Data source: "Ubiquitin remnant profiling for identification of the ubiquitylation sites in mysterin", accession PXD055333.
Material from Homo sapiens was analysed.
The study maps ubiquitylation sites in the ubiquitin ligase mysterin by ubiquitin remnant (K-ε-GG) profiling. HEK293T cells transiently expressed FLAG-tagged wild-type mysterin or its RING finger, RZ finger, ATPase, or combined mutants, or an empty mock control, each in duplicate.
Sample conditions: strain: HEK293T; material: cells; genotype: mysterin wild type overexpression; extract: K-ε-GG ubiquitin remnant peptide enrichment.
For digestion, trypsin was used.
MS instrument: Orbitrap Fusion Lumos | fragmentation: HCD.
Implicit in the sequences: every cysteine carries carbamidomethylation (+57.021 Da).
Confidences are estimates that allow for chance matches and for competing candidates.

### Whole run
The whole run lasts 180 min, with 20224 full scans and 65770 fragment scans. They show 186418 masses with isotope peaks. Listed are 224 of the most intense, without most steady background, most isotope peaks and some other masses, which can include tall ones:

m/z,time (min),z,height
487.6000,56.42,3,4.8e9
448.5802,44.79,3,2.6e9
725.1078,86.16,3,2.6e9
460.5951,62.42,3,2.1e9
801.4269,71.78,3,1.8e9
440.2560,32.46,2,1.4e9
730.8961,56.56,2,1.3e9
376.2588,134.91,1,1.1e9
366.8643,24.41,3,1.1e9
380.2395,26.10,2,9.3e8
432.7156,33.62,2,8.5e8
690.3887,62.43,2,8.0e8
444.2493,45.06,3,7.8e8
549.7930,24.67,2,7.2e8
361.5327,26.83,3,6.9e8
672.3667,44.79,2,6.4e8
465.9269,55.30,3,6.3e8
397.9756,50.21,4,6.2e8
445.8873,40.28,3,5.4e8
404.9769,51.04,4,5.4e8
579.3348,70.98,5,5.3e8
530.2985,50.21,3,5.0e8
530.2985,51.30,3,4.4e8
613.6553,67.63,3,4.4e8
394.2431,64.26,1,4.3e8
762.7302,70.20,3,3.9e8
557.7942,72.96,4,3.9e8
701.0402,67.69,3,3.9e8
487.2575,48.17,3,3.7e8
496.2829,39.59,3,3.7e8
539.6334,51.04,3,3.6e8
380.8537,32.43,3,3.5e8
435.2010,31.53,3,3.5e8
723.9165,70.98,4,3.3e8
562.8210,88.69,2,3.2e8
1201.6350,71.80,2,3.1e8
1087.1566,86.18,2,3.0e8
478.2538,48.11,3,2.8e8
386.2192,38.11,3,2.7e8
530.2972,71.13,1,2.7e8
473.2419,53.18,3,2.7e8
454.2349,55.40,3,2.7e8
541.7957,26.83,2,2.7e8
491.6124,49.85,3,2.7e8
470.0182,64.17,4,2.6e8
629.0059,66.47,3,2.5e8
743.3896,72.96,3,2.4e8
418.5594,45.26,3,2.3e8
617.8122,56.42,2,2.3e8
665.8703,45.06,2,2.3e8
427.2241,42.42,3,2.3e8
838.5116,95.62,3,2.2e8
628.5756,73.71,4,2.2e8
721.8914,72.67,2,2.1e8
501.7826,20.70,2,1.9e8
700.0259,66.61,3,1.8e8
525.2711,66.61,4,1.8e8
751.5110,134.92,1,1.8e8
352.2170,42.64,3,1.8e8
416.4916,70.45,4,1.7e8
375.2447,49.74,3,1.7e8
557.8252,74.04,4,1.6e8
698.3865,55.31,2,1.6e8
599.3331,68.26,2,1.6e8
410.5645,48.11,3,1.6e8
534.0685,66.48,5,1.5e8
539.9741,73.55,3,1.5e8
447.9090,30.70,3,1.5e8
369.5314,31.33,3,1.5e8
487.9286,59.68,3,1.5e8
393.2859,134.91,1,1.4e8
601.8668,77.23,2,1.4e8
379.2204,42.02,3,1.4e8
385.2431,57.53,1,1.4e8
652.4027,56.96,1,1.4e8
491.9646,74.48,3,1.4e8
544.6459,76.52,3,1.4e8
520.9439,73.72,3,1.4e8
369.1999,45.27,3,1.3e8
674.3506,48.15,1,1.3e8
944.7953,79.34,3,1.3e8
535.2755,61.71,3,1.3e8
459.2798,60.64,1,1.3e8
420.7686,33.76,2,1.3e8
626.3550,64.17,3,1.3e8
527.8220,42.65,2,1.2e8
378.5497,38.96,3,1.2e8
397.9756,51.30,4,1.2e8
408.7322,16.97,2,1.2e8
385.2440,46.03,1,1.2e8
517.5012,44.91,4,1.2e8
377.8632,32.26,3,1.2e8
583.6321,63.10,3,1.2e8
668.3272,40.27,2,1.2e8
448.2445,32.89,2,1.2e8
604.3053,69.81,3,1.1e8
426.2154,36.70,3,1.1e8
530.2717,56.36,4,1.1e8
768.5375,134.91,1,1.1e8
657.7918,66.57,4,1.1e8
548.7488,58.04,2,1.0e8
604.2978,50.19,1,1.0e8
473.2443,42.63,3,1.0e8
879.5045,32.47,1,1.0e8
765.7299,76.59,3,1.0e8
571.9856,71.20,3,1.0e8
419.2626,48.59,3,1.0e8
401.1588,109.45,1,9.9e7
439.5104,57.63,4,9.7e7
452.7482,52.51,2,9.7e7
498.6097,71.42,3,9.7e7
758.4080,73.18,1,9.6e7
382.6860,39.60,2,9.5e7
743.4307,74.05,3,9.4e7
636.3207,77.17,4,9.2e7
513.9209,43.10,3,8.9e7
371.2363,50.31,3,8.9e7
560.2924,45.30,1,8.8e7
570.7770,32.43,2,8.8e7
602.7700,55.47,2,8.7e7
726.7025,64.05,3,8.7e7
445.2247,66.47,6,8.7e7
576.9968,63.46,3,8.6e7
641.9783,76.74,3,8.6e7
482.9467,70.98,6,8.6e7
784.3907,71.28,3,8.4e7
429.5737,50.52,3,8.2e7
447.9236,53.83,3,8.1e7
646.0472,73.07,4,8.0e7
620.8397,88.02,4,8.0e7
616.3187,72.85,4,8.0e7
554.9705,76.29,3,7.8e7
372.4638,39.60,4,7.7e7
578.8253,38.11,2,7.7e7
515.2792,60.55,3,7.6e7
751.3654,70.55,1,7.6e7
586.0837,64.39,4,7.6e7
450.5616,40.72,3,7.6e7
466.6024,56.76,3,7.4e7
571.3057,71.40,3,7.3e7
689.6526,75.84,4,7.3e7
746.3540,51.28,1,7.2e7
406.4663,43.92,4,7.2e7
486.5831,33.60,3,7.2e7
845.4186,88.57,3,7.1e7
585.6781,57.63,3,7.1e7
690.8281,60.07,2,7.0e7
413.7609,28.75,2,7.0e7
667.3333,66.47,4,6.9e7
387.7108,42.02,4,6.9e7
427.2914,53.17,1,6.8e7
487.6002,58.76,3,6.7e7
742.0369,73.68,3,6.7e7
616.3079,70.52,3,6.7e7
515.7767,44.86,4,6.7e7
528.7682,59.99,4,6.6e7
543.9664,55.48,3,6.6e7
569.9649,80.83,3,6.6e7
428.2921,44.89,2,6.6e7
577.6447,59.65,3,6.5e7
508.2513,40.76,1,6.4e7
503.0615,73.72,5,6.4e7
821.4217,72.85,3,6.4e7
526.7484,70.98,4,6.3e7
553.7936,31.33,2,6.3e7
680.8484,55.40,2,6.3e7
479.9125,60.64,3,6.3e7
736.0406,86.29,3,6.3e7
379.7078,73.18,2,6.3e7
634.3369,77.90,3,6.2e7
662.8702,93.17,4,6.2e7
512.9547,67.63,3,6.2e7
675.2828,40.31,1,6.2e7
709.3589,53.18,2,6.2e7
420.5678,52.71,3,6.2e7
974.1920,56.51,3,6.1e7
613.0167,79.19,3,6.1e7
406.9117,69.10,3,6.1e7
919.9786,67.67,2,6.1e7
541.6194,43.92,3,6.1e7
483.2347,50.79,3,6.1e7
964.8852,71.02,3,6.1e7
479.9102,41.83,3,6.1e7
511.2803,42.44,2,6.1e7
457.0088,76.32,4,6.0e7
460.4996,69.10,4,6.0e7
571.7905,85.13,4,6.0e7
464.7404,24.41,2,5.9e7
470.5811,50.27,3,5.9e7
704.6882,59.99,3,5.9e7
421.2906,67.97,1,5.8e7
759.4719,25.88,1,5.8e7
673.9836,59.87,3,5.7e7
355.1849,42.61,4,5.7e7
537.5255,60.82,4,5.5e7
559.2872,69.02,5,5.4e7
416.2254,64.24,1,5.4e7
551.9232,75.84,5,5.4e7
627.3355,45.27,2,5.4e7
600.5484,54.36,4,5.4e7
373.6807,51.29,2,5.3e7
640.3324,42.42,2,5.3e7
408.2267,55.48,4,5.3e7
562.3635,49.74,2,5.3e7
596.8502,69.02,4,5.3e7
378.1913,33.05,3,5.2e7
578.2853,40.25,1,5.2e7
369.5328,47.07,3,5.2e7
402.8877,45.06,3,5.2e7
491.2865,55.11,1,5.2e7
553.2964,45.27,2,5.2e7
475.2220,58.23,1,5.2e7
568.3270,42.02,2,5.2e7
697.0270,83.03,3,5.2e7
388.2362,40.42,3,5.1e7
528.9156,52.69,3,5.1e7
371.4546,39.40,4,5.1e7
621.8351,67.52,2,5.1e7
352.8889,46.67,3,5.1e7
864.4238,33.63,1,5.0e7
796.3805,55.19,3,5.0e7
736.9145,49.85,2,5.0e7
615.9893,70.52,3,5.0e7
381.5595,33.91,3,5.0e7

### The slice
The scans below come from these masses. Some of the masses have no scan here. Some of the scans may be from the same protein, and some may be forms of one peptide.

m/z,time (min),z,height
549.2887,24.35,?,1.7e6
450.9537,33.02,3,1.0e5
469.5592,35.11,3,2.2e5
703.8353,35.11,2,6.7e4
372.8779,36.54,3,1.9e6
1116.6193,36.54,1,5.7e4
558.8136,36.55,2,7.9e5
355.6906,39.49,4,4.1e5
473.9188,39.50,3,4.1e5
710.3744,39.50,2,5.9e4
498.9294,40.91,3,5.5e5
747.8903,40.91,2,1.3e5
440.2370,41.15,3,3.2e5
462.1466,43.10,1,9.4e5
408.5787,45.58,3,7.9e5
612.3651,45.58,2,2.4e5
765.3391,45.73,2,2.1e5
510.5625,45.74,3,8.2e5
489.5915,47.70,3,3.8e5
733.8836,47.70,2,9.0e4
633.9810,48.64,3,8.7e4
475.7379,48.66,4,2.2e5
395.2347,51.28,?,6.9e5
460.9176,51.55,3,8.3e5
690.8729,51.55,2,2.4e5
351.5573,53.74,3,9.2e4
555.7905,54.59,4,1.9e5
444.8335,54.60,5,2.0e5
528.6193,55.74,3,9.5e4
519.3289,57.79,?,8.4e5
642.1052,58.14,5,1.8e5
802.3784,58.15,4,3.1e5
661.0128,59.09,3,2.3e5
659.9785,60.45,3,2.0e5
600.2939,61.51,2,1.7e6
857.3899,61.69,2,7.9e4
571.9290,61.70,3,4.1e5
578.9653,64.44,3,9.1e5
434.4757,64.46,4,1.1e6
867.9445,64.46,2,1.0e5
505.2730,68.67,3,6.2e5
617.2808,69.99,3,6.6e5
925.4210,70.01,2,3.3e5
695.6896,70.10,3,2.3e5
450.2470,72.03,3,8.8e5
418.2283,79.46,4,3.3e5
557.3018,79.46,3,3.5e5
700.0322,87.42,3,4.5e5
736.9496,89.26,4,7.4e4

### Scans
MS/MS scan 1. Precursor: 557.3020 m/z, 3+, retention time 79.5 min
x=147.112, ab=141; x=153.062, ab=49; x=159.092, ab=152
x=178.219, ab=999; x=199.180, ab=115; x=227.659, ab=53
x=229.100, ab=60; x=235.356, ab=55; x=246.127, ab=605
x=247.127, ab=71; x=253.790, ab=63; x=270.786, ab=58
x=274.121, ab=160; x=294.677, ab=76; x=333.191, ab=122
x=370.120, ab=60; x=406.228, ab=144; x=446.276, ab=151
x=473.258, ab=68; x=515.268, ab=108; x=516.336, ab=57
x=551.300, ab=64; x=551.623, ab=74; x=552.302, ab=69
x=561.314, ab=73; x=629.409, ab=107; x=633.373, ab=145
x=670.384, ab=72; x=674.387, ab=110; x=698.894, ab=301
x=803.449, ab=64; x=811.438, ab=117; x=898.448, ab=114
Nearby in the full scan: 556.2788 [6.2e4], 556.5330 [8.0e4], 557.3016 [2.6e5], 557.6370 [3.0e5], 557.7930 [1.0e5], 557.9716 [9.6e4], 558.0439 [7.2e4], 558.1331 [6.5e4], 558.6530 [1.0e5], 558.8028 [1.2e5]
Peptide matches: {"CLMK(gg)VLHIDLWK": "near certain"}
From: Cleavage stimulation factor subunit 3 (CSTF3, Q12996)
Peak annotations: 147.112 is y1; 333.191 is y2; 446.276 is y3; 561.314 is y4; 674.387 is y5; 811.438 is y6; 406.228 is y6^2; 633.373 is y9^2; 698.894 is y10^2; 274.121 is b2; 246.127 is a2; 551.300 is precursor-18^3; 551.623 is precursor-17^3; 473.258 is int. MK(gg)V; 159.092 is immonium W

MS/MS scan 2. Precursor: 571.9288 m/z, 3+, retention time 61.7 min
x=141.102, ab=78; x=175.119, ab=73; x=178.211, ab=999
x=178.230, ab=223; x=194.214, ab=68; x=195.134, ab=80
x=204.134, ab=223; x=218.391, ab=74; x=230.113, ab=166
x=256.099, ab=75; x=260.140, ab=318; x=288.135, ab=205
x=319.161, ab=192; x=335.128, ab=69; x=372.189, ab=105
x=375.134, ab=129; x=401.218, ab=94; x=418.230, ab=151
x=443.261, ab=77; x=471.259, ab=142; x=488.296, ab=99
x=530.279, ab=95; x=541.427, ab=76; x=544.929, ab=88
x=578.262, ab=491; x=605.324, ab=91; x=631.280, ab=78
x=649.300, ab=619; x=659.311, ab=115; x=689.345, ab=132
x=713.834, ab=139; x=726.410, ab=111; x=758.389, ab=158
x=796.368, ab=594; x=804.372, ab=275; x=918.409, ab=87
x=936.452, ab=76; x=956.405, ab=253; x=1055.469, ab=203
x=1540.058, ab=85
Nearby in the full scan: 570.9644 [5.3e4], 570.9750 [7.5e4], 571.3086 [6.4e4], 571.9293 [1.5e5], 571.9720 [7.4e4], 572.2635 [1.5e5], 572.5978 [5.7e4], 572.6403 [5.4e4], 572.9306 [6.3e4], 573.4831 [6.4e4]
Peptide matches: {"TWK(gg)EVCFACVDGK": "near certain"}
From: Clathrin heavy chain 1 (CLTC, Q00610)
Peak annotations: 204.134 is y2; 319.161 is y3; 418.230 is y4; 578.262 is y5; 649.300 is y6; 796.368 is y7; 956.405 is y8; 1055.469 is y9; 713.834 is y11^2; 288.135 is b2; 530.279 is b3; 659.311 is b4; 758.389 is b5; 918.409 is b6; 631.280 is y6-18; 260.140 is a2; 372.189 is int. K(gg)E; 375.134 is int. CVD; 471.259 is int. K(gg)EV

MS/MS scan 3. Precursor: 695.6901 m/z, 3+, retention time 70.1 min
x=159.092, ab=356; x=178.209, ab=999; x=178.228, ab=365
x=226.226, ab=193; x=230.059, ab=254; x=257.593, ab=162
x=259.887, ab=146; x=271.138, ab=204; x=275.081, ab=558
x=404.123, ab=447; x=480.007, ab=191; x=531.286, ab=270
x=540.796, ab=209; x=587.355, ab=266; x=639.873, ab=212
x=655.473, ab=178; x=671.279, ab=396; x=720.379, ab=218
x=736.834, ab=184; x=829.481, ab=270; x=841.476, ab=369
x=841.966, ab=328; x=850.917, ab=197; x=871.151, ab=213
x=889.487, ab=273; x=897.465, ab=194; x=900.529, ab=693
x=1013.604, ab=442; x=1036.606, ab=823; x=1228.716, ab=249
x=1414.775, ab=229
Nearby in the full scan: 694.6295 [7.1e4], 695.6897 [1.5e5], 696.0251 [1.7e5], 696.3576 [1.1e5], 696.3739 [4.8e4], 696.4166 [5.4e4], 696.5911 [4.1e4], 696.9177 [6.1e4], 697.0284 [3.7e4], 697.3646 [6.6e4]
Peptide matches: {"CNEPAVWSQLAK(gg)AQLQK": "near certain"}
From: Clathrin heavy chain 1 (CLTC, Q00610)
Peak annotations: 587.355 is y5; 829.481 is y6; 900.529 is y7; 1013.604 is y8; 1228.716 is y10; 1414.775 is y11; 841.476 is y14^2; 275.081 is b2; 404.123 is b3; 671.279 is b6; 897.465 is y15-17^2; 159.092 is immonium W

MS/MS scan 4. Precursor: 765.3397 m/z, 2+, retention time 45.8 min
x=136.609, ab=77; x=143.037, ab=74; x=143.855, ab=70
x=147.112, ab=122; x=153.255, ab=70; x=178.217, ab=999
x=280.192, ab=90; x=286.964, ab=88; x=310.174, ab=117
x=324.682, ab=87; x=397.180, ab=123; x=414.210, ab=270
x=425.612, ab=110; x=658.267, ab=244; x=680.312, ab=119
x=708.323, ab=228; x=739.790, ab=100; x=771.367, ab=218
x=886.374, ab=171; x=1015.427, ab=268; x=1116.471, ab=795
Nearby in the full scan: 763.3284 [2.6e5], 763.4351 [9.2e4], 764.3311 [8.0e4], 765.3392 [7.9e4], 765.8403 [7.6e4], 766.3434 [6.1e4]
Peptide matches: {"NGK(gg)TEDLGCMYK": "near certain"}
From: Cullin-3 (CUL3, Q13618)
Peak annotations: 147.112 is y1; 310.174 is y2; 658.267 is y5; 771.367 is y6; 886.374 is y7; 1015.427 is y8; 1116.471 is y9; 708.323 is y11^2; 414.210 is b3; 397.180 is b3-17

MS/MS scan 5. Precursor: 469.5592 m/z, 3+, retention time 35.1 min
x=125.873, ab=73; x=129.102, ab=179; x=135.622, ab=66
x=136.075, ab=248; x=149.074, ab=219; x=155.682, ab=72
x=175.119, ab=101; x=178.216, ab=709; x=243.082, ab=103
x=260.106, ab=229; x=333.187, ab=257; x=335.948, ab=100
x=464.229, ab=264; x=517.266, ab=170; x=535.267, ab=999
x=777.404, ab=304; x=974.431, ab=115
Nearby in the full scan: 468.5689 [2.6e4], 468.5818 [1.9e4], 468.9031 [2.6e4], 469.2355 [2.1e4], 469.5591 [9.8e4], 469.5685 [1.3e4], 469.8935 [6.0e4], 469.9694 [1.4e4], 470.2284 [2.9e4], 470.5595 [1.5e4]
Peptide matches: {"MQANNAK(gg)AMSAR": "near certain"}
From: Large ribosomal subunit protein eL29 (RPL29, P47914)
Peak annotations: 175.119 is y1; 333.187 is y3; 464.229 is y4; 535.267 is y5; 777.404 is y6; 260.106 is b2; 243.082 is b2-17

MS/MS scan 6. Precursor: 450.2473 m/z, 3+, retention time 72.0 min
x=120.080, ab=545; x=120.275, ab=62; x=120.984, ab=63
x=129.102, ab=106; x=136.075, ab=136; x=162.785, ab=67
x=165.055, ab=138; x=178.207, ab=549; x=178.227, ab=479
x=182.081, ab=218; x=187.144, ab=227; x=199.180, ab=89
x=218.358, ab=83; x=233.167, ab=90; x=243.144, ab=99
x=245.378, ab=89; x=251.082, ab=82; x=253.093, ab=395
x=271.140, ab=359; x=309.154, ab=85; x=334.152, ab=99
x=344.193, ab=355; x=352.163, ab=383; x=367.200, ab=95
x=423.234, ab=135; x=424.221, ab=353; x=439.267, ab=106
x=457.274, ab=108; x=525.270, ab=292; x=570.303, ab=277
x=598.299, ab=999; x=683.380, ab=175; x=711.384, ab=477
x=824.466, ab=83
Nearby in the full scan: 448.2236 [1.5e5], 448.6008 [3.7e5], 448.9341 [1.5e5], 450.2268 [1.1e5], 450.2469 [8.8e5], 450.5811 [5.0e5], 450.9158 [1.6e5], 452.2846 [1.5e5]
Peptide matches: {"HDVVFLITK(gg)Y": "near certain"}
From: Clathrin heavy chain 1 (CLTC, Q00610)
Peak annotations: 182.081 is y1; 424.221 is y2; 525.270 is y3; 253.093 is b2; 352.163 is b3; 598.299 is b5; 711.384 is b6; 824.466 is b7; 334.152 is b3-18; 570.303 is a5; 344.193 is int. TK(gg); 439.267 is int. ITK(gg)-18; 457.274 is int. ITK(gg); 120.080 is immonium F; 136.075 is immonium Y

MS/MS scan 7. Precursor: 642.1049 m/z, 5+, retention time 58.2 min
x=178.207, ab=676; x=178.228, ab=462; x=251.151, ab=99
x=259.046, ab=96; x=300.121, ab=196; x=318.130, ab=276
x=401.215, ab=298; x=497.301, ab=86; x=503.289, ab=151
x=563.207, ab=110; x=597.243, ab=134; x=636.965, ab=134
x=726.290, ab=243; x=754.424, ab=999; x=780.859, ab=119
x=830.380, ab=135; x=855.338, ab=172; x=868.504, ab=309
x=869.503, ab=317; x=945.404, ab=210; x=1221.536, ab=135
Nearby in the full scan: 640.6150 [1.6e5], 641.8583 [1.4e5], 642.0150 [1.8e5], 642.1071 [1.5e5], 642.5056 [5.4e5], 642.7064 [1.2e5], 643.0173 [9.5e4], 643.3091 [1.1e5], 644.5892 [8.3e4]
Peptide matches: {"IHEGCEEPATHNALAK(gg)IYIDSNNNPER": "very likely"}
From: Clathrin heavy chain 1 (CLTC, Q00610)
Peak annotations: 401.215 is y3; 830.380 is y7; 945.404 is y8; 1221.536 is y10; 251.151 is b2; 597.243 is b5; 726.290 is b6; 855.338 is b7

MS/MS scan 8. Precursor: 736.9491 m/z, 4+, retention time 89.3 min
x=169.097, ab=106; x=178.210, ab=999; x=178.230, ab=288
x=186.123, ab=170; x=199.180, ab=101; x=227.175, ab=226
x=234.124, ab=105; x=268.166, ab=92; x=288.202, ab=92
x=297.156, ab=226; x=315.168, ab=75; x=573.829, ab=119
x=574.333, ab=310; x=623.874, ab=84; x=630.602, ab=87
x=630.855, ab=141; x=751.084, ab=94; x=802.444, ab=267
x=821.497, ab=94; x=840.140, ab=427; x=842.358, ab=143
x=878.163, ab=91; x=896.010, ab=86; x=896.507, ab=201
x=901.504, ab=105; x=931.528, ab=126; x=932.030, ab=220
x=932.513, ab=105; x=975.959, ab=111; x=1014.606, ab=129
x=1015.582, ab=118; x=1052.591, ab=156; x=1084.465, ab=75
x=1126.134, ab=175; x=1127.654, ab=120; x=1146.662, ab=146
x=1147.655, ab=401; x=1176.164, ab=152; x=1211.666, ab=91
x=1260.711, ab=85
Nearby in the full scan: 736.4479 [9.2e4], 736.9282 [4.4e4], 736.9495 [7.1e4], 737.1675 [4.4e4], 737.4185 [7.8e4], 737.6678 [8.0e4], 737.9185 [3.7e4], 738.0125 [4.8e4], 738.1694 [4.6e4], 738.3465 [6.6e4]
Peptide matches: no reliable match

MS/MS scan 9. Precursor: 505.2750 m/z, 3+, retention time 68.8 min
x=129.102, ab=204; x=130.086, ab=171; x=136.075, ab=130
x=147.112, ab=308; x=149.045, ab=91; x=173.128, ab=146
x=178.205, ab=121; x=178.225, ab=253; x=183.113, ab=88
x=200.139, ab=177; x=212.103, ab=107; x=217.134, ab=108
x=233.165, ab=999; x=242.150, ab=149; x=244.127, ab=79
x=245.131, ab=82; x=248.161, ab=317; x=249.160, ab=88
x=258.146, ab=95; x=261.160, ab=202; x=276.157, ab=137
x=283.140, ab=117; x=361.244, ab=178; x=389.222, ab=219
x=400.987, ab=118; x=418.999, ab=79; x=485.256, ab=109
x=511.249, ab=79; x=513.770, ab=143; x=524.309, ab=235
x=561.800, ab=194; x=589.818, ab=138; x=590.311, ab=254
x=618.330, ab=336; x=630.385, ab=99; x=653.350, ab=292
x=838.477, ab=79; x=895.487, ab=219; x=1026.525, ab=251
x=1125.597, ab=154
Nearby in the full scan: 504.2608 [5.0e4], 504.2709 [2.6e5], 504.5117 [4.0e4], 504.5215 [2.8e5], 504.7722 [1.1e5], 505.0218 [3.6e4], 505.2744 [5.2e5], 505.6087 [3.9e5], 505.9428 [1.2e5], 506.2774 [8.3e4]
Peptide matches: {"FIQVMK(gg)EYLTK": "near certain"}
From: Clathrin heavy chain 1 (CLTC, Q00610)
Peak annotations: 147.112 is y1; 248.161 is y2; 361.244 is y3; 524.309 is y4; 653.350 is y5; 895.487 is y6; 1026.525 is y7; 513.770 is y7^2; 1125.597 is y8; 261.160 is b2; 389.222 is b3; 129.102 is y1-18; 130.086 is y1-17; 618.330 is y9-18^2; 233.165 is a2; 242.150 is int. IQ; 136.075 is immonium Y

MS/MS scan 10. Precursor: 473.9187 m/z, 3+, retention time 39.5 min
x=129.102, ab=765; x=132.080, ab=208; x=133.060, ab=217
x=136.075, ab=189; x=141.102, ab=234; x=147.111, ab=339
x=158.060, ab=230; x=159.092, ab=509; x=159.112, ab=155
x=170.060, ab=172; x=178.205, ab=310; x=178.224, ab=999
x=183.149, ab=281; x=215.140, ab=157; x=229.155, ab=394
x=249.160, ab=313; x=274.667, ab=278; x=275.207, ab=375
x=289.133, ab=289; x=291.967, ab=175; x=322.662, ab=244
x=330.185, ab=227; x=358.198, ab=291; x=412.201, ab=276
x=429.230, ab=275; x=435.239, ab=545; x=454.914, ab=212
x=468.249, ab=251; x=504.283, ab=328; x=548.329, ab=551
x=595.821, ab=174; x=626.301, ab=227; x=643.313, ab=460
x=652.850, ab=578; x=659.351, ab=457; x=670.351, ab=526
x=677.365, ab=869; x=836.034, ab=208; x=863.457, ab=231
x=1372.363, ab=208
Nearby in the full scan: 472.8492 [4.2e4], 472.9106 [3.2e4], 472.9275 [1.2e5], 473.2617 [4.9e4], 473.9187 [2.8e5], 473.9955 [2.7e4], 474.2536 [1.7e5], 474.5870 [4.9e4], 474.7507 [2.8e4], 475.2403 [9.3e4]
Peptide matches: {"WK(gg)QSVELCKK": "near certain"}
From: Clathrin heavy chain 1 (CLTC, Q00610)
Peak annotations: 147.111 is y1; 275.207 is y2; 435.239 is y3; 548.329 is y4; 274.667 is y4^2; 677.365 is y5; 863.457 is y7; 429.230 is b2; 322.662 is b4^2; 129.102 is y1-18; 659.351 is y5-18; 330.185 is y5-18^2; 412.201 is b2-17; 626.301 is b4-18; 468.249 is precursor-17^3; 289.133 is int. CK; 159.092 is immonium W

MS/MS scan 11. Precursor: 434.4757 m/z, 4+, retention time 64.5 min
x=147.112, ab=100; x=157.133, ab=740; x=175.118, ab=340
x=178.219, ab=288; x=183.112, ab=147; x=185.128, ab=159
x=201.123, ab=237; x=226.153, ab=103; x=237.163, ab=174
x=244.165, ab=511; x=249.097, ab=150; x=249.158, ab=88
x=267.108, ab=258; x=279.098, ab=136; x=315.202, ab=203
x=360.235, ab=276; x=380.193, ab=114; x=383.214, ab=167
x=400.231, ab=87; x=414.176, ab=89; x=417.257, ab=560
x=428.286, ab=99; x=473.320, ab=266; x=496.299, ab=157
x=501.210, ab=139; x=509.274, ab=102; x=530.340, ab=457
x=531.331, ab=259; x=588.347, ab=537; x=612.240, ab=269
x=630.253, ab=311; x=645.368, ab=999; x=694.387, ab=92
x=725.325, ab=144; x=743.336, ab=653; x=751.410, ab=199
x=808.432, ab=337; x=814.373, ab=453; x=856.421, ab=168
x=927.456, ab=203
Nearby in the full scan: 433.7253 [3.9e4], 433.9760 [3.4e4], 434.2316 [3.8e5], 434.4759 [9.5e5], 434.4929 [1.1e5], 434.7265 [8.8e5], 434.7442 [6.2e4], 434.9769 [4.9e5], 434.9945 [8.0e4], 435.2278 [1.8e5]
Peptide matches: {"ALEHFTDLYDIK(gg)R": "near certain"}
From: Clathrin heavy chain 1 (CLTC, Q00610)
Peak annotations: 175.118 is y1; 417.257 is y2; 530.340 is y3; 645.368 is y4; 808.432 is y5; 185.128 is b2; 814.373 is b7; 927.456 is b8; 400.231 is y2-17; 157.133 is a2; 249.097 is int. EH-18; 267.108 is int. EH; 279.098 is int. YD; 380.193 is int. LEH; 414.176 is int. EHF; 501.210 is int. HFTD

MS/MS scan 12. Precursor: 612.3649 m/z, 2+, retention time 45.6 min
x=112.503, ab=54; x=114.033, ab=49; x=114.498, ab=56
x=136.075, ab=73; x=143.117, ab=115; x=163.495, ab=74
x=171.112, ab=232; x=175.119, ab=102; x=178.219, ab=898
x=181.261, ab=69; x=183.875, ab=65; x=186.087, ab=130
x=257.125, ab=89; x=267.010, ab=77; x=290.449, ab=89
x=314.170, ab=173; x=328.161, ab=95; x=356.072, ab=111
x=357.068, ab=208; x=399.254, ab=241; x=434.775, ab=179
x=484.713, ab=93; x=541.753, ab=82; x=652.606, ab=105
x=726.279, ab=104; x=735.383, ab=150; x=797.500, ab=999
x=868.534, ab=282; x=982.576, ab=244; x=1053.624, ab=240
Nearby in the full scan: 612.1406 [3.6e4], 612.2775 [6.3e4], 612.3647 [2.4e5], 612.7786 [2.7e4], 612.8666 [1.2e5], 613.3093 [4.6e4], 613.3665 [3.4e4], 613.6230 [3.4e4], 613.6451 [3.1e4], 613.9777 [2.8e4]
Peptide matches: {"VAANAPK(gg)GILR": "near certain"}
From: Clathrin heavy chain 1 (CLTC, Q00610)
Peak annotations: 175.119 is y1; 797.500 is y6; 399.254 is y6^2; 868.534 is y7; 434.775 is y7^2; 982.576 is y8; 1053.624 is y9; 171.112 is b2; 143.117 is a2; 186.087 is int. AN; 257.125 is int. AAN; 328.161 is int. AANA

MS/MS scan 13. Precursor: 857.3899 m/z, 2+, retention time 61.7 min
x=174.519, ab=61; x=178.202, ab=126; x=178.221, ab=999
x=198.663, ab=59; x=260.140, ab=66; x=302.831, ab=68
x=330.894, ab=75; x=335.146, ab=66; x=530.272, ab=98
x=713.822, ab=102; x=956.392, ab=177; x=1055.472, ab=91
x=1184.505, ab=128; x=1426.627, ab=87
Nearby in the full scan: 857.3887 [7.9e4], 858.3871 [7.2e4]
Same neutral mass as scan 2, in a different charge state and at about the same time. The peaks in common include that scan's b3, y8, y9 and y11^2.
Peptide matches: {"TWK(gg)EVCFACVDGK": "very likely"}
From: Clathrin heavy chain 1 (CLTC, Q00610)
Peak annotations: 956.392 is y8; 1055.472 is y9; 1184.505 is y10; 1426.627 is y11; 713.822 is y11^2; 530.272 is b3; 260.140 is a2

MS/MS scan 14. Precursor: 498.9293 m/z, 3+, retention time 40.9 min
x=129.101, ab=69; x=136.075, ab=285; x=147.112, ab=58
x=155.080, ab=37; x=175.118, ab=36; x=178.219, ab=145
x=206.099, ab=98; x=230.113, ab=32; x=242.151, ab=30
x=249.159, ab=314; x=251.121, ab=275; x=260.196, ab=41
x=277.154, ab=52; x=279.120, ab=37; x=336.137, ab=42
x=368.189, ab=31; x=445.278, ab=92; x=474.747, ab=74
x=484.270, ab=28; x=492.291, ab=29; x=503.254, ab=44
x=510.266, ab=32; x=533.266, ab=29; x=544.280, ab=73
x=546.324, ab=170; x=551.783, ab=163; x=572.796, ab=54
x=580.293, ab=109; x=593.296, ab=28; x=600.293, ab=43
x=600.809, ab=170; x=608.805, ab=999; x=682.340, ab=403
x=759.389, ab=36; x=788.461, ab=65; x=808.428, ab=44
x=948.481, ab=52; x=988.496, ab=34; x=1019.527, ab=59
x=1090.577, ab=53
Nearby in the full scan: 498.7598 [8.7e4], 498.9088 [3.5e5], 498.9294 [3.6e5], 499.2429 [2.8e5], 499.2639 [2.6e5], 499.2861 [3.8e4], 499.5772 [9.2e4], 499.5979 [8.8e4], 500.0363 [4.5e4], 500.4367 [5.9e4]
Peptide matches: {"YIQAACK(gg)TGQIK": "near certain"}
From: Clathrin heavy chain 1 (CLTC, Q00610) (or a close relative)
Peak annotations: 147.112 is y1; 260.196 is y2; 445.278 is y4; 546.324 is y5; 788.461 is y6; 948.481 is y7; 474.747 is y7^2; 1019.527 is y8; 510.266 is y8^2; 1090.577 is y9; 277.154 is b2; 129.101 is y1-18; 600.809 is y10-18^2; 249.159 is a2; 136.075 is immonium Y

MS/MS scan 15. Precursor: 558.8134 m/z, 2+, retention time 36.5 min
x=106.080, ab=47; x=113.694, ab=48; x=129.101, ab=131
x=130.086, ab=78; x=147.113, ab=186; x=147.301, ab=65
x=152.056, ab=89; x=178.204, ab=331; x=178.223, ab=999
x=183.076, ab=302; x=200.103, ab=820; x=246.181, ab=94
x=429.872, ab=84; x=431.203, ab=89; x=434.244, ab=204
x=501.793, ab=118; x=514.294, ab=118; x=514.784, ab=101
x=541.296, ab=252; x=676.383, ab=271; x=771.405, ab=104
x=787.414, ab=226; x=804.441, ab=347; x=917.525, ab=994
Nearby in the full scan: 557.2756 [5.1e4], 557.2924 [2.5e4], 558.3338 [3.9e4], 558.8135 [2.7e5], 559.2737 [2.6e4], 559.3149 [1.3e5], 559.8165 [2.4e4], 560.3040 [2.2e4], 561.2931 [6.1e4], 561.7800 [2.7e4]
Peptide matches: {"AQLQK(gg)GMVK": "near certain"}
From: Clathrin heavy chain 1 (CLTC, Q00610)
Peak annotations: 147.113 is y1; 246.181 is y2; 434.244 is y4; 676.383 is y5; 804.441 is y6; 917.525 is y7; 200.103 is b2; 129.101 is y1-18; 130.086 is y1-17; 787.414 is y6-17; 514.784 is y8-17^2; 183.076 is b2-17

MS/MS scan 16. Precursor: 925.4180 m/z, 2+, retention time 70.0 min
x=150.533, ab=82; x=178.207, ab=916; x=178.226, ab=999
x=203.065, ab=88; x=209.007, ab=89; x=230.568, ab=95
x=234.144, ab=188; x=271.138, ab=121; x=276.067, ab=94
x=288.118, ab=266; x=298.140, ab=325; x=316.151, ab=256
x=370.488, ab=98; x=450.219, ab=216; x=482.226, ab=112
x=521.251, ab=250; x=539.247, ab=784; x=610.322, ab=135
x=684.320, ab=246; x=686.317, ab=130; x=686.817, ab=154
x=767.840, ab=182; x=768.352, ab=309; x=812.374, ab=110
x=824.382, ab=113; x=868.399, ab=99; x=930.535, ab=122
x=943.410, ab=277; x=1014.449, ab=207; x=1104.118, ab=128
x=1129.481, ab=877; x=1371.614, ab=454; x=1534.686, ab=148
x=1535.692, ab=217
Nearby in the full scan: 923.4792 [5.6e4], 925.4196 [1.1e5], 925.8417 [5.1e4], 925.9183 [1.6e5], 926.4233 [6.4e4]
Peptide matches: {"DSLYK(gg)DAMQYASESK": "near certain"}
From: Clathrin heavy chain 1 (CLTC, Q00610)
Peak annotations: 234.144 is y2; 450.219 is y4; 521.251 is y5; 684.320 is y6; 812.374 is y7; 943.410 is y8; 1014.449 is y9; 1129.481 is y10; 1371.614 is y11; 686.317 is y11^2; 1534.686 is y12; 767.840 is y12^2; 824.382 is y13^2; 203.065 is b2; 316.151 is b3; 298.140 is b3-18; 288.118 is int. ASE; 686.817 is y11^2 M+1; 1535.692 is y12 M+1

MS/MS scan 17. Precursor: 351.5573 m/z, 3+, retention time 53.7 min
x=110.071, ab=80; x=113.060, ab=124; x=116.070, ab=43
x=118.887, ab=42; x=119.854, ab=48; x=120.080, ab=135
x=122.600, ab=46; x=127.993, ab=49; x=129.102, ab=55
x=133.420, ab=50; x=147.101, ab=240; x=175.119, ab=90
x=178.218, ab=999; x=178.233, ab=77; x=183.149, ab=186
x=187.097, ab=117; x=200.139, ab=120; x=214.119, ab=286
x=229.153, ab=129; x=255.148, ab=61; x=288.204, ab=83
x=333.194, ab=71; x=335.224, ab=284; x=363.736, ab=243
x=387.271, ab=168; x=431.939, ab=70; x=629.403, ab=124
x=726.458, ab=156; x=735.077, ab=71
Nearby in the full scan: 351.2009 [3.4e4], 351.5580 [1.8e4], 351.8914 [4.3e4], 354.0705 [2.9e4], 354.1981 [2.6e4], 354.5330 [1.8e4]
Peptide matches: {"VNIPK(gg)VLR": "near certain"}
From: Clathrin heavy chain 1 (CLTC, Q00610) (or a close relative)
Peak annotations: 175.119 is y1; 288.204 is y2; 387.271 is y3; 629.403 is y4; 726.458 is y5; 363.736 is y5^2; 214.119 is b2

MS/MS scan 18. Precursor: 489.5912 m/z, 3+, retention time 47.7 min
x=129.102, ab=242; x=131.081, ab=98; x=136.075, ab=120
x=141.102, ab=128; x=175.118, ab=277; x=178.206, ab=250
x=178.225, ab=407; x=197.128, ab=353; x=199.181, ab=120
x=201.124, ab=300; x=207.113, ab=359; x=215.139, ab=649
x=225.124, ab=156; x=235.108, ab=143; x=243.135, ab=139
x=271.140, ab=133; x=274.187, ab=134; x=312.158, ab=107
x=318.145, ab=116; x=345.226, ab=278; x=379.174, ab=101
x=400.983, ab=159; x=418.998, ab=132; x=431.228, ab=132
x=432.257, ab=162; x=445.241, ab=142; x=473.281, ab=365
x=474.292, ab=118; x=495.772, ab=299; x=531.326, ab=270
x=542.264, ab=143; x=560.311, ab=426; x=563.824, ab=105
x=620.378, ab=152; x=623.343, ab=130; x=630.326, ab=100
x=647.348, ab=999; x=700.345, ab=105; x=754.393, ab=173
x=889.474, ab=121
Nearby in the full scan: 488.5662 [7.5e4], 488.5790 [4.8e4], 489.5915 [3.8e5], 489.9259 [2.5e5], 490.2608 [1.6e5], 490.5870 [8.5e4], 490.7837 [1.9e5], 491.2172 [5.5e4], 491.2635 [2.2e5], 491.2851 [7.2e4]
Peptide matches: {"ELSFTK(gg)SSQAVR": "near certain"}
From: E3 ubiquitin-protein ligase TRIM47 (TRIM47, Q96LD4)
Peak annotations: 175.118 is y1; 274.187 is y2; 345.226 is y3; 473.281 is y4; 560.311 is y5; 647.348 is y6; 889.474 is y7; 445.241 is y7^2; 495.772 is y8^2; 243.135 is b2; 630.326 is y6-17; 225.124 is b2-18; 312.158 is b3-18; 215.139 is a2; 201.124 is int. LS; 207.113 is int. SF-28; 235.108 is int. SF

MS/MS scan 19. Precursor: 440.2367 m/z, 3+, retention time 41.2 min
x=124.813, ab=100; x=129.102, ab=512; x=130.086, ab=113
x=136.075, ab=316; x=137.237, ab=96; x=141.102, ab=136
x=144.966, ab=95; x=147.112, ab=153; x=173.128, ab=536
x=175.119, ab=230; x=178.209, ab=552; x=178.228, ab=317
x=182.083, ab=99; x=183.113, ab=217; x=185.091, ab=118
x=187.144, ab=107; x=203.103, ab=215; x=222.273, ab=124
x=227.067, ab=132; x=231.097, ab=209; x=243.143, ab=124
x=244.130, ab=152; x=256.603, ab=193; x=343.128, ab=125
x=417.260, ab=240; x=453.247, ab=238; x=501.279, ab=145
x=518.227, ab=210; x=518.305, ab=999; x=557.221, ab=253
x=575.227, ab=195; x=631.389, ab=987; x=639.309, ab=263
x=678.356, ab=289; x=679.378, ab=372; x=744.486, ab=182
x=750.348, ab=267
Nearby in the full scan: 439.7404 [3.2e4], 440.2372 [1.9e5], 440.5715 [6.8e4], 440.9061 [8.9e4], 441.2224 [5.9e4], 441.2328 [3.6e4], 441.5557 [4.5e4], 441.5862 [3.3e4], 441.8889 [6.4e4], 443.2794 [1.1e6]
Peptide matches: {"TEDQTLITK(gg)R": "near certain"}
From: Cleavage stimulation factor subunit 3 (CSTF3, Q12996)
Peak annotations: 175.119 is y1; 417.260 is y2; 518.305 is y3; 631.389 is y4; 744.486 is y5; 231.097 is b2; 575.227 is b5; 501.279 is y3-17; 557.221 is b5-18; 203.103 is a2

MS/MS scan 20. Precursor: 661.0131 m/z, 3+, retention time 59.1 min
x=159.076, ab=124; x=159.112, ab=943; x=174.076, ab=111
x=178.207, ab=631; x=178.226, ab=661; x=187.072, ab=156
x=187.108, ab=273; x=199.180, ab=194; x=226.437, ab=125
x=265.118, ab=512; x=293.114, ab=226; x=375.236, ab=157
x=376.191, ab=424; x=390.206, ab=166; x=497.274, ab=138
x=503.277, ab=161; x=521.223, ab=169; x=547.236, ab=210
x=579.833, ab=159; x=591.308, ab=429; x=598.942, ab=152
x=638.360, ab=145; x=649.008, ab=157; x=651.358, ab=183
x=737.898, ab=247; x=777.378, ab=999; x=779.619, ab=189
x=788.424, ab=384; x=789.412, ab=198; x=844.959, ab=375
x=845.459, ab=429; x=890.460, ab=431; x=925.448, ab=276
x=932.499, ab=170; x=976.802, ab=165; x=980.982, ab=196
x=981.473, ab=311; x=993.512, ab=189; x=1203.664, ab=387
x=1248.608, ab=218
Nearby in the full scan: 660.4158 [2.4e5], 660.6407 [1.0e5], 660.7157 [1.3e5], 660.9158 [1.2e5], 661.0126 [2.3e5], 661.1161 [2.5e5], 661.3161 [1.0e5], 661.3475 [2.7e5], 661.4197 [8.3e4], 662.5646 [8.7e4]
Peptide matches: {"EYLTKVDK(gg)LDASESLR": "toss-up", "EYLTK(gg)VDKLDASESLR": "long shot"}
From: Clathrin heavy chain 1 (CLTC, Q00610)
Peak annotations (first sequence): 375.236 is y3; 591.308 is y5; 777.378 is y7; 890.460 is y8; 737.898 is y12^2; 788.424 is y13^2; 844.959 is y14^2; 293.114 is b2; 265.118 is a2; 845.459 is y14^2 M+1

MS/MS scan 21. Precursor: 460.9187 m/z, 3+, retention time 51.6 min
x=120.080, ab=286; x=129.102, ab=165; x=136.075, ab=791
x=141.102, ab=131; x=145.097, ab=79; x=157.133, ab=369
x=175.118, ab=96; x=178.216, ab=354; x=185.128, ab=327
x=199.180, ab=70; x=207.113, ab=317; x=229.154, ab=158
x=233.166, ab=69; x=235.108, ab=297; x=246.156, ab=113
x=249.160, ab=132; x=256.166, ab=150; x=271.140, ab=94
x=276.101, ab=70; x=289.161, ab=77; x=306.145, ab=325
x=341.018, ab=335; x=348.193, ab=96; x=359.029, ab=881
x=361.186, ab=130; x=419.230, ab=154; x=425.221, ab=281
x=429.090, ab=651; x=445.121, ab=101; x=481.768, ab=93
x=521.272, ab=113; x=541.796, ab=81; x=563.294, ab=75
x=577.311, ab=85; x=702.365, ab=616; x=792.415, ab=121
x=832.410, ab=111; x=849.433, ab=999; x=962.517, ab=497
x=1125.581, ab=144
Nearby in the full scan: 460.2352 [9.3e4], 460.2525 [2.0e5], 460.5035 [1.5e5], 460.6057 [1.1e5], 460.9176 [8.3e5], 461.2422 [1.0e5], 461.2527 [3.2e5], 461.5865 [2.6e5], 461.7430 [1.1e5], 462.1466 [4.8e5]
Peptide matches: {"IAAYLFK(gg)GNNR": "near certain"}
From: Clathrin heavy chain 1 (CLTC, Q00610)
Peak annotations: 175.118 is y1; 289.161 is y2; 702.365 is y5; 849.433 is y6; 425.221 is y6^2; 962.517 is y7; 1125.581 is y8; 563.294 is y8^2; 185.128 is b2; 256.166 is b3; 419.230 is b4; 832.410 is y6-17; 157.133 is a2; 207.113 is int. AY-28; 235.108 is int. AY; 306.145 is int. AAY; 348.193 is int. AYL; 120.080 is immonium F; 136.075 is immonium Y

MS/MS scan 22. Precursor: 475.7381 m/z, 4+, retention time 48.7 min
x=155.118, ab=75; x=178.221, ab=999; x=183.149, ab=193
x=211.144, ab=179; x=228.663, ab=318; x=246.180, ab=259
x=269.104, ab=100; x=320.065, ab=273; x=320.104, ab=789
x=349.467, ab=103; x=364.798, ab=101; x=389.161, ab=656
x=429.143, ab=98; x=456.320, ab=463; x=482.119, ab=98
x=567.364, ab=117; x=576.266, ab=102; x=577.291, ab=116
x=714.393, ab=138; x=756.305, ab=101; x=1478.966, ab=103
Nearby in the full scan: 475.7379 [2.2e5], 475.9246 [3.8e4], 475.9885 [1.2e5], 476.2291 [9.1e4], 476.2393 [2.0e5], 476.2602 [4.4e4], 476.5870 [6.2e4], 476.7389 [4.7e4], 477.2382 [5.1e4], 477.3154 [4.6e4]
Peptide matches: {"VMHCLDK(gg)STEEPIVK": "very likely"}
From: Cullin-3 (CUL3, Q13618)
Peak annotations: 246.180 is y2; 456.320 is y4; 228.663 is y4^2; 714.393 is y6; 756.305 is b6

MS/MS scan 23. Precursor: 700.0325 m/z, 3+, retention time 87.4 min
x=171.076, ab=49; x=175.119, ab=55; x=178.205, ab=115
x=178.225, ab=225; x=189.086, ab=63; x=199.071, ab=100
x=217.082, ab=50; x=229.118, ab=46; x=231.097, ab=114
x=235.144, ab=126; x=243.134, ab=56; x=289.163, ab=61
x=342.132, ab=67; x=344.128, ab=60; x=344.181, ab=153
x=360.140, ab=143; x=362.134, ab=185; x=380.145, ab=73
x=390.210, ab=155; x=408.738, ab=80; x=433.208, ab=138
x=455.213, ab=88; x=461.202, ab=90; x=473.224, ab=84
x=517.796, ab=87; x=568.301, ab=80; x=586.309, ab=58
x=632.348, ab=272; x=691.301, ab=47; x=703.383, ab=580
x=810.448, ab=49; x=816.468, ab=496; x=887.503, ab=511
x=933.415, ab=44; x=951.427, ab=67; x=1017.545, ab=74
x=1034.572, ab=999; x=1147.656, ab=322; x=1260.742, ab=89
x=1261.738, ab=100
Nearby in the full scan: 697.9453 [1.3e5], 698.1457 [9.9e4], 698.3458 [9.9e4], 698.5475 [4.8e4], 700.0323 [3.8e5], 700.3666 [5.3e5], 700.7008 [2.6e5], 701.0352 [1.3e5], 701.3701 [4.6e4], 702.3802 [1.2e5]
Peptide matches: {"ESYVETELIFALAK(gg)TNR": "near certain"}
From: Clathrin heavy chain 1 (CLTC, Q00610)
Peak annotations: 175.119 is y1; 289.163 is y2; 390.210 is y3; 632.348 is y4; 703.383 is y5; 816.468 is y6; 408.738 is y6^2; 887.503 is y7; 1034.572 is y8; 1147.656 is y9; 1260.742 is y10; 810.448 is y13^2; 217.082 is b2; 380.145 is b3; 951.427 is b8; 1017.545 is y8-17; 199.071 is b2-18; 362.134 is b3-18; 461.202 is b4-18; 933.415 is b8-18; 189.086 is a2; 229.118 is int. VE; 231.097 is int. ET; 243.134 is int. EL; 342.132 is int. ETE-18; 344.181 is int. TEL; 360.140 is int. ETE; 473.224 is int. ETEL; 1261.738 is y10 M+1

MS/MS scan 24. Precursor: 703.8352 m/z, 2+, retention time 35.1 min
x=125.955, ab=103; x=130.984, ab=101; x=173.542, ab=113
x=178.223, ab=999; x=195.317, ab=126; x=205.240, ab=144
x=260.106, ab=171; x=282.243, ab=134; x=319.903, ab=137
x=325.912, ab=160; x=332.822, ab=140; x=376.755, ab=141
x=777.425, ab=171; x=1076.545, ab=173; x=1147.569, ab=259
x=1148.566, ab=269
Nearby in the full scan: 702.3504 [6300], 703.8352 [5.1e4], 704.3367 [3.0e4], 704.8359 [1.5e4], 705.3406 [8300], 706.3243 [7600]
Peptide matches: {"MQANNAK(gg)AMSAR": "toss-up"}
From: Large ribosomal subunit protein eL29 (RPL29, P47914), if the peptide is right
Peak annotations: 1076.545 is y9; 1147.569 is y10; 260.106 is b2; 1148.566 is y10 M+1

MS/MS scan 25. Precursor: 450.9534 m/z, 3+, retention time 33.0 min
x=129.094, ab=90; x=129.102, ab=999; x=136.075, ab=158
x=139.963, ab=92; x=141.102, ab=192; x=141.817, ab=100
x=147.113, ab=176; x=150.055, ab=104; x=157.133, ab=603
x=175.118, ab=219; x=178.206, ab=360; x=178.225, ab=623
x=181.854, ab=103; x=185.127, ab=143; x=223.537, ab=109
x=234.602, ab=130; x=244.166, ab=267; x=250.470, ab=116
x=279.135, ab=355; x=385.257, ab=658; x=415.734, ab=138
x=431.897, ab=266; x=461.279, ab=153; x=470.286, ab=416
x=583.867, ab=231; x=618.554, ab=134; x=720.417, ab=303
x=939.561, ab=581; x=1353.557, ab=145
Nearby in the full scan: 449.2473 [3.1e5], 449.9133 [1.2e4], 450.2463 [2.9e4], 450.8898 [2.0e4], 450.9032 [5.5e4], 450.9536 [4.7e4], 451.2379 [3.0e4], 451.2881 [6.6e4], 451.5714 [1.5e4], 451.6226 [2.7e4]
Peptide matches: {"ALVKPK(gg)EVKPK": "toss-up", "ALVKPKEVK(gg)PK": "long shot"}
From: Large ribosomal subunit protein eL29 (RPL29, P47914)
Peak annotations (first sequence): 147.113 is y1; 244.166 is y2; 939.561 is y7; 470.286 is y7^2; 583.867 is y9^2; 185.127 is b2; 129.102 is y1-18; 461.279 is y7-18^2; 157.133 is a2

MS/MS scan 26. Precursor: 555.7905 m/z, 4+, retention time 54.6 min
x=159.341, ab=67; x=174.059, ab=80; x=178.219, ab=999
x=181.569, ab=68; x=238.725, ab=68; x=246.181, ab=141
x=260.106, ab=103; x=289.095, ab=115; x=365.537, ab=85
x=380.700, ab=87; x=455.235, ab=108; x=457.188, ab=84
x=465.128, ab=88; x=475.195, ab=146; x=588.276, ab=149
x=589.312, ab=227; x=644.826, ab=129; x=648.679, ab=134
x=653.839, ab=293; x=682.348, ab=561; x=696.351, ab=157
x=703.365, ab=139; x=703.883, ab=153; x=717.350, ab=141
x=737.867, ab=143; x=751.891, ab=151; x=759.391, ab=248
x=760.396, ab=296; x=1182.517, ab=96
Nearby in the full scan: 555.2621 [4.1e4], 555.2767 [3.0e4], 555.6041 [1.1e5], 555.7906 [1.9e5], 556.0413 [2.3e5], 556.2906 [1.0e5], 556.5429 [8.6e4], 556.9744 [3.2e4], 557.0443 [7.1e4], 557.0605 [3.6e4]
Peptide matches: {"VCQSLINVEGK(gg)MHQHVVK": "very likely"}
From: Type 1 phosphatidylinositol 4,5-bisphosphate 4-phosphatase (PIP4P1, Q86T03)
Peak annotations: 246.181 is y2; 589.312 is y9^2; 653.839 is y10^2; 703.365 is y11^2; 760.396 is y12^2; 260.106 is b2; 475.195 is b4; 588.276 is b5; 644.826 is y10-18^2; 751.891 is y12-17^2; 457.188 is b4-18

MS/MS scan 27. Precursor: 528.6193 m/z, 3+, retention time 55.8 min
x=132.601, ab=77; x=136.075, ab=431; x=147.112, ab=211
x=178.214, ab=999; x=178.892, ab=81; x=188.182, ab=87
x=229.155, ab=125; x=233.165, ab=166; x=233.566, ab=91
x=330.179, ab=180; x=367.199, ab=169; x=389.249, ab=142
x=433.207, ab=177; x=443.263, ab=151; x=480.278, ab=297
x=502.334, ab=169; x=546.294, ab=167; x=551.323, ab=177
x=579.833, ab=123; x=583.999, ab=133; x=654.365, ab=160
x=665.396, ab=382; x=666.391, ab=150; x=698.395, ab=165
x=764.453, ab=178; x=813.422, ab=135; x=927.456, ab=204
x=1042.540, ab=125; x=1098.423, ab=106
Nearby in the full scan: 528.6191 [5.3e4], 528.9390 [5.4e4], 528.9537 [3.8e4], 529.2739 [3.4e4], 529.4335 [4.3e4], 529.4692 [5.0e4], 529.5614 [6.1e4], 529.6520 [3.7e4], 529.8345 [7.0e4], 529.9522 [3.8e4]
Peptide matches: {"FLAENSASVYIK(gg)K": "very likely"}
From: Cullin-3 (CUL3, Q13618)
Peak annotations: 147.112 is y1; 389.249 is y2; 502.334 is y3; 665.396 is y4; 233.165 is a2; 136.075 is immonium Y

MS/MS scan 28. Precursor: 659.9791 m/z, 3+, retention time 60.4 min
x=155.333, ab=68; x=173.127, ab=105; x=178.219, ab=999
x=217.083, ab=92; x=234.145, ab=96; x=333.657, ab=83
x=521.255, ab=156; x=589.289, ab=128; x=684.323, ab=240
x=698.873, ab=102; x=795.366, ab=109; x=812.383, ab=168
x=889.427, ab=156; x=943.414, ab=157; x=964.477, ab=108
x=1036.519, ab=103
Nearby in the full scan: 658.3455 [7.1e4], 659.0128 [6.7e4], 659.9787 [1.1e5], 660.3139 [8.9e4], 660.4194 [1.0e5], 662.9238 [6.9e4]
Against scan 16, the neutral mass is about 128.09 Da heavier. Recurring here: that scan's y2, y5, y6, y7 and y8.
Peptide matches: {"KDSLYK(gg)DAMQYASESK": "likely", "K(gg)DSLYKDAMQYASESK": "long shot"}
From: Clathrin heavy chain 1 (CLTC, Q00610)
Peak annotations (first sequence): 234.145 is y2; 521.255 is y5; 684.323 is y6; 812.383 is y7; 943.414 is y8; 964.477 is b7; 333.657 is y6-18^2; 795.366 is y7-17; 589.289 is b5-18; 217.083 is int. SE

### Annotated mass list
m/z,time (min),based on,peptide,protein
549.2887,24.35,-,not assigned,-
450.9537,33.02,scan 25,ALVKPK(gg)EVKPK (site uncertain),RPL29
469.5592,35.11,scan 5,MQANNAK(gg)AMSAR,RPL29
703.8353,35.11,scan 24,MQANNAK(gg)AMSAR (uncertain),"RPL29, if the peptide is right"
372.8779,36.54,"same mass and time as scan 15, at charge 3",AQLQK(gg)GMVK,CLTC
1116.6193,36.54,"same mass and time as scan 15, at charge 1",AQLQK(gg)GMVK,CLTC
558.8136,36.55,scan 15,AQLQK(gg)GMVK,CLTC
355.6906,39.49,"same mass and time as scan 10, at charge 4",WK(gg)QSVELCKK,CLTC
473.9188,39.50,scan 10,WK(gg)QSVELCKK,CLTC
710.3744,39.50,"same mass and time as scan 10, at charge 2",WK(gg)QSVELCKK,CLTC
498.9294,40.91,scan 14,YIQAACK(gg)TGQIK,CLTC (or a close relative)
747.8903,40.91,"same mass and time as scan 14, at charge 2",YIQAACK(gg)TGQIK,CLTC (or a close relative)
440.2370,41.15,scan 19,TEDQTLITK(gg)R,CSTF3
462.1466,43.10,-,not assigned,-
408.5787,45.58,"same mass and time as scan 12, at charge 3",VAANAPK(gg)GILR,CLTC
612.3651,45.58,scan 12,VAANAPK(gg)GILR,CLTC
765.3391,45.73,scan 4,NGK(gg)TEDLGCMYK,CUL3
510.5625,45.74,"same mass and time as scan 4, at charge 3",NGK(gg)TEDLGCMYK,CUL3
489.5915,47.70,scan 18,ELSFTK(gg)SSQAVR,TRIM47
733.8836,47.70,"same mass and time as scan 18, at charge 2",ELSFTK(gg)SSQAVR,TRIM47
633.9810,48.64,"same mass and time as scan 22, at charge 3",VMHCLDK(gg)STEEPIVK,CUL3
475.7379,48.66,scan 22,VMHCLDK(gg)STEEPIVK,CUL3
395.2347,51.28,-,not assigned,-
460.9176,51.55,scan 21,IAAYLFK(gg)GNNR,CLTC
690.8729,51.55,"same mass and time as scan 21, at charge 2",IAAYLFK(gg)GNNR,CLTC
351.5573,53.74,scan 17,VNIPK(gg)VLR,CLTC (or a close relative)
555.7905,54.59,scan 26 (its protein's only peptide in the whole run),VCQSLINVEGK(gg)MHQHVVK,PIP4P1 (rests on one peptide)
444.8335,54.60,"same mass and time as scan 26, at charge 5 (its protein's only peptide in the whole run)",VCQSLINVEGK(gg)MHQHVVK,PIP4P1 (rests on one peptide)
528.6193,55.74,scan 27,FLAENSASVYIK(gg)K,CUL3
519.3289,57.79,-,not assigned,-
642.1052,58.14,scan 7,IHEGCEEPATHNALAK(gg)IYIDSNNNPER,CLTC
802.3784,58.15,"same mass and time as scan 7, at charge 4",IHEGCEEPATHNALAK(gg)IYIDSNNNPER,CLTC
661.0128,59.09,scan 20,EYLTKVDK(gg)LDASESLR (site uncertain),CLTC
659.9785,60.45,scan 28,KDSLYK(gg)DAMQYASESK (site uncertain),CLTC
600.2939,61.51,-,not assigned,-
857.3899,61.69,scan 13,TWK(gg)EVCFACVDGK,CLTC
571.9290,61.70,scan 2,TWK(gg)EVCFACVDGK,CLTC
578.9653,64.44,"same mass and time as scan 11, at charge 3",ALEHFTDLYDIK(gg)R,CLTC
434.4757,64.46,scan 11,ALEHFTDLYDIK(gg)R,CLTC
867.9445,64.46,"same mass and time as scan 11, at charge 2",ALEHFTDLYDIK(gg)R,CLTC
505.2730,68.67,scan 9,FIQVMK(gg)EYLTK,CLTC
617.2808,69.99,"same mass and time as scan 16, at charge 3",DSLYK(gg)DAMQYASESK,CLTC
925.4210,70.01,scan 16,DSLYK(gg)DAMQYASESK,CLTC
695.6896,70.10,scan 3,CNEPAVWSQLAK(gg)AQLQK,CLTC
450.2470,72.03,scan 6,HDVVFLITK(gg)Y,CLTC
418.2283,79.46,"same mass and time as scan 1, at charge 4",CLMK(gg)VLHIDLWK,CSTF3
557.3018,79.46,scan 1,CLMK(gg)VLHIDLWK,CSTF3
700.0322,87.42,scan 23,ESYVETELIFALAK(gg)TNR,CLTC
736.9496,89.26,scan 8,not assigned,-

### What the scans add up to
- Scans 1 and 19: 2 peptides of Cleavage stimulation factor subunit 3 (CSTF3, Q12996). These scans cover residues 91-102 and 266-275 of its 717 residues.
- Scans 2, 3, 6, 7, 9, 10, 11, 12, 13, 14, 15, 16, 17, 20, 21, 23 and 28: 16 peptides of Clathrin heavy chain 1 (CLTC, Q00610). These scans cover residues 270-279, 383-393, 626-638, 731-742, 866-892, 1102-1122, 1166-1182, 1252-1264, 1343-1350, 1510-1545 and 1599-1620 of its 1675 residues. 2 of the peptides could also come from a close relative.
- Scans 4, 22 and 27: 3 peptides of Cullin-3 (CUL3, Q13618). These scans cover residues 224-236, 248-262 and 290-301 of its 768 residues.
- Scans 5 and 25: 2 peptides of Large ribosomal subunit protein eL29 (RPL29, P47914). These scans cover residues 57-68 and 74-84 of its 159 residues. Scan 24 may belong here too.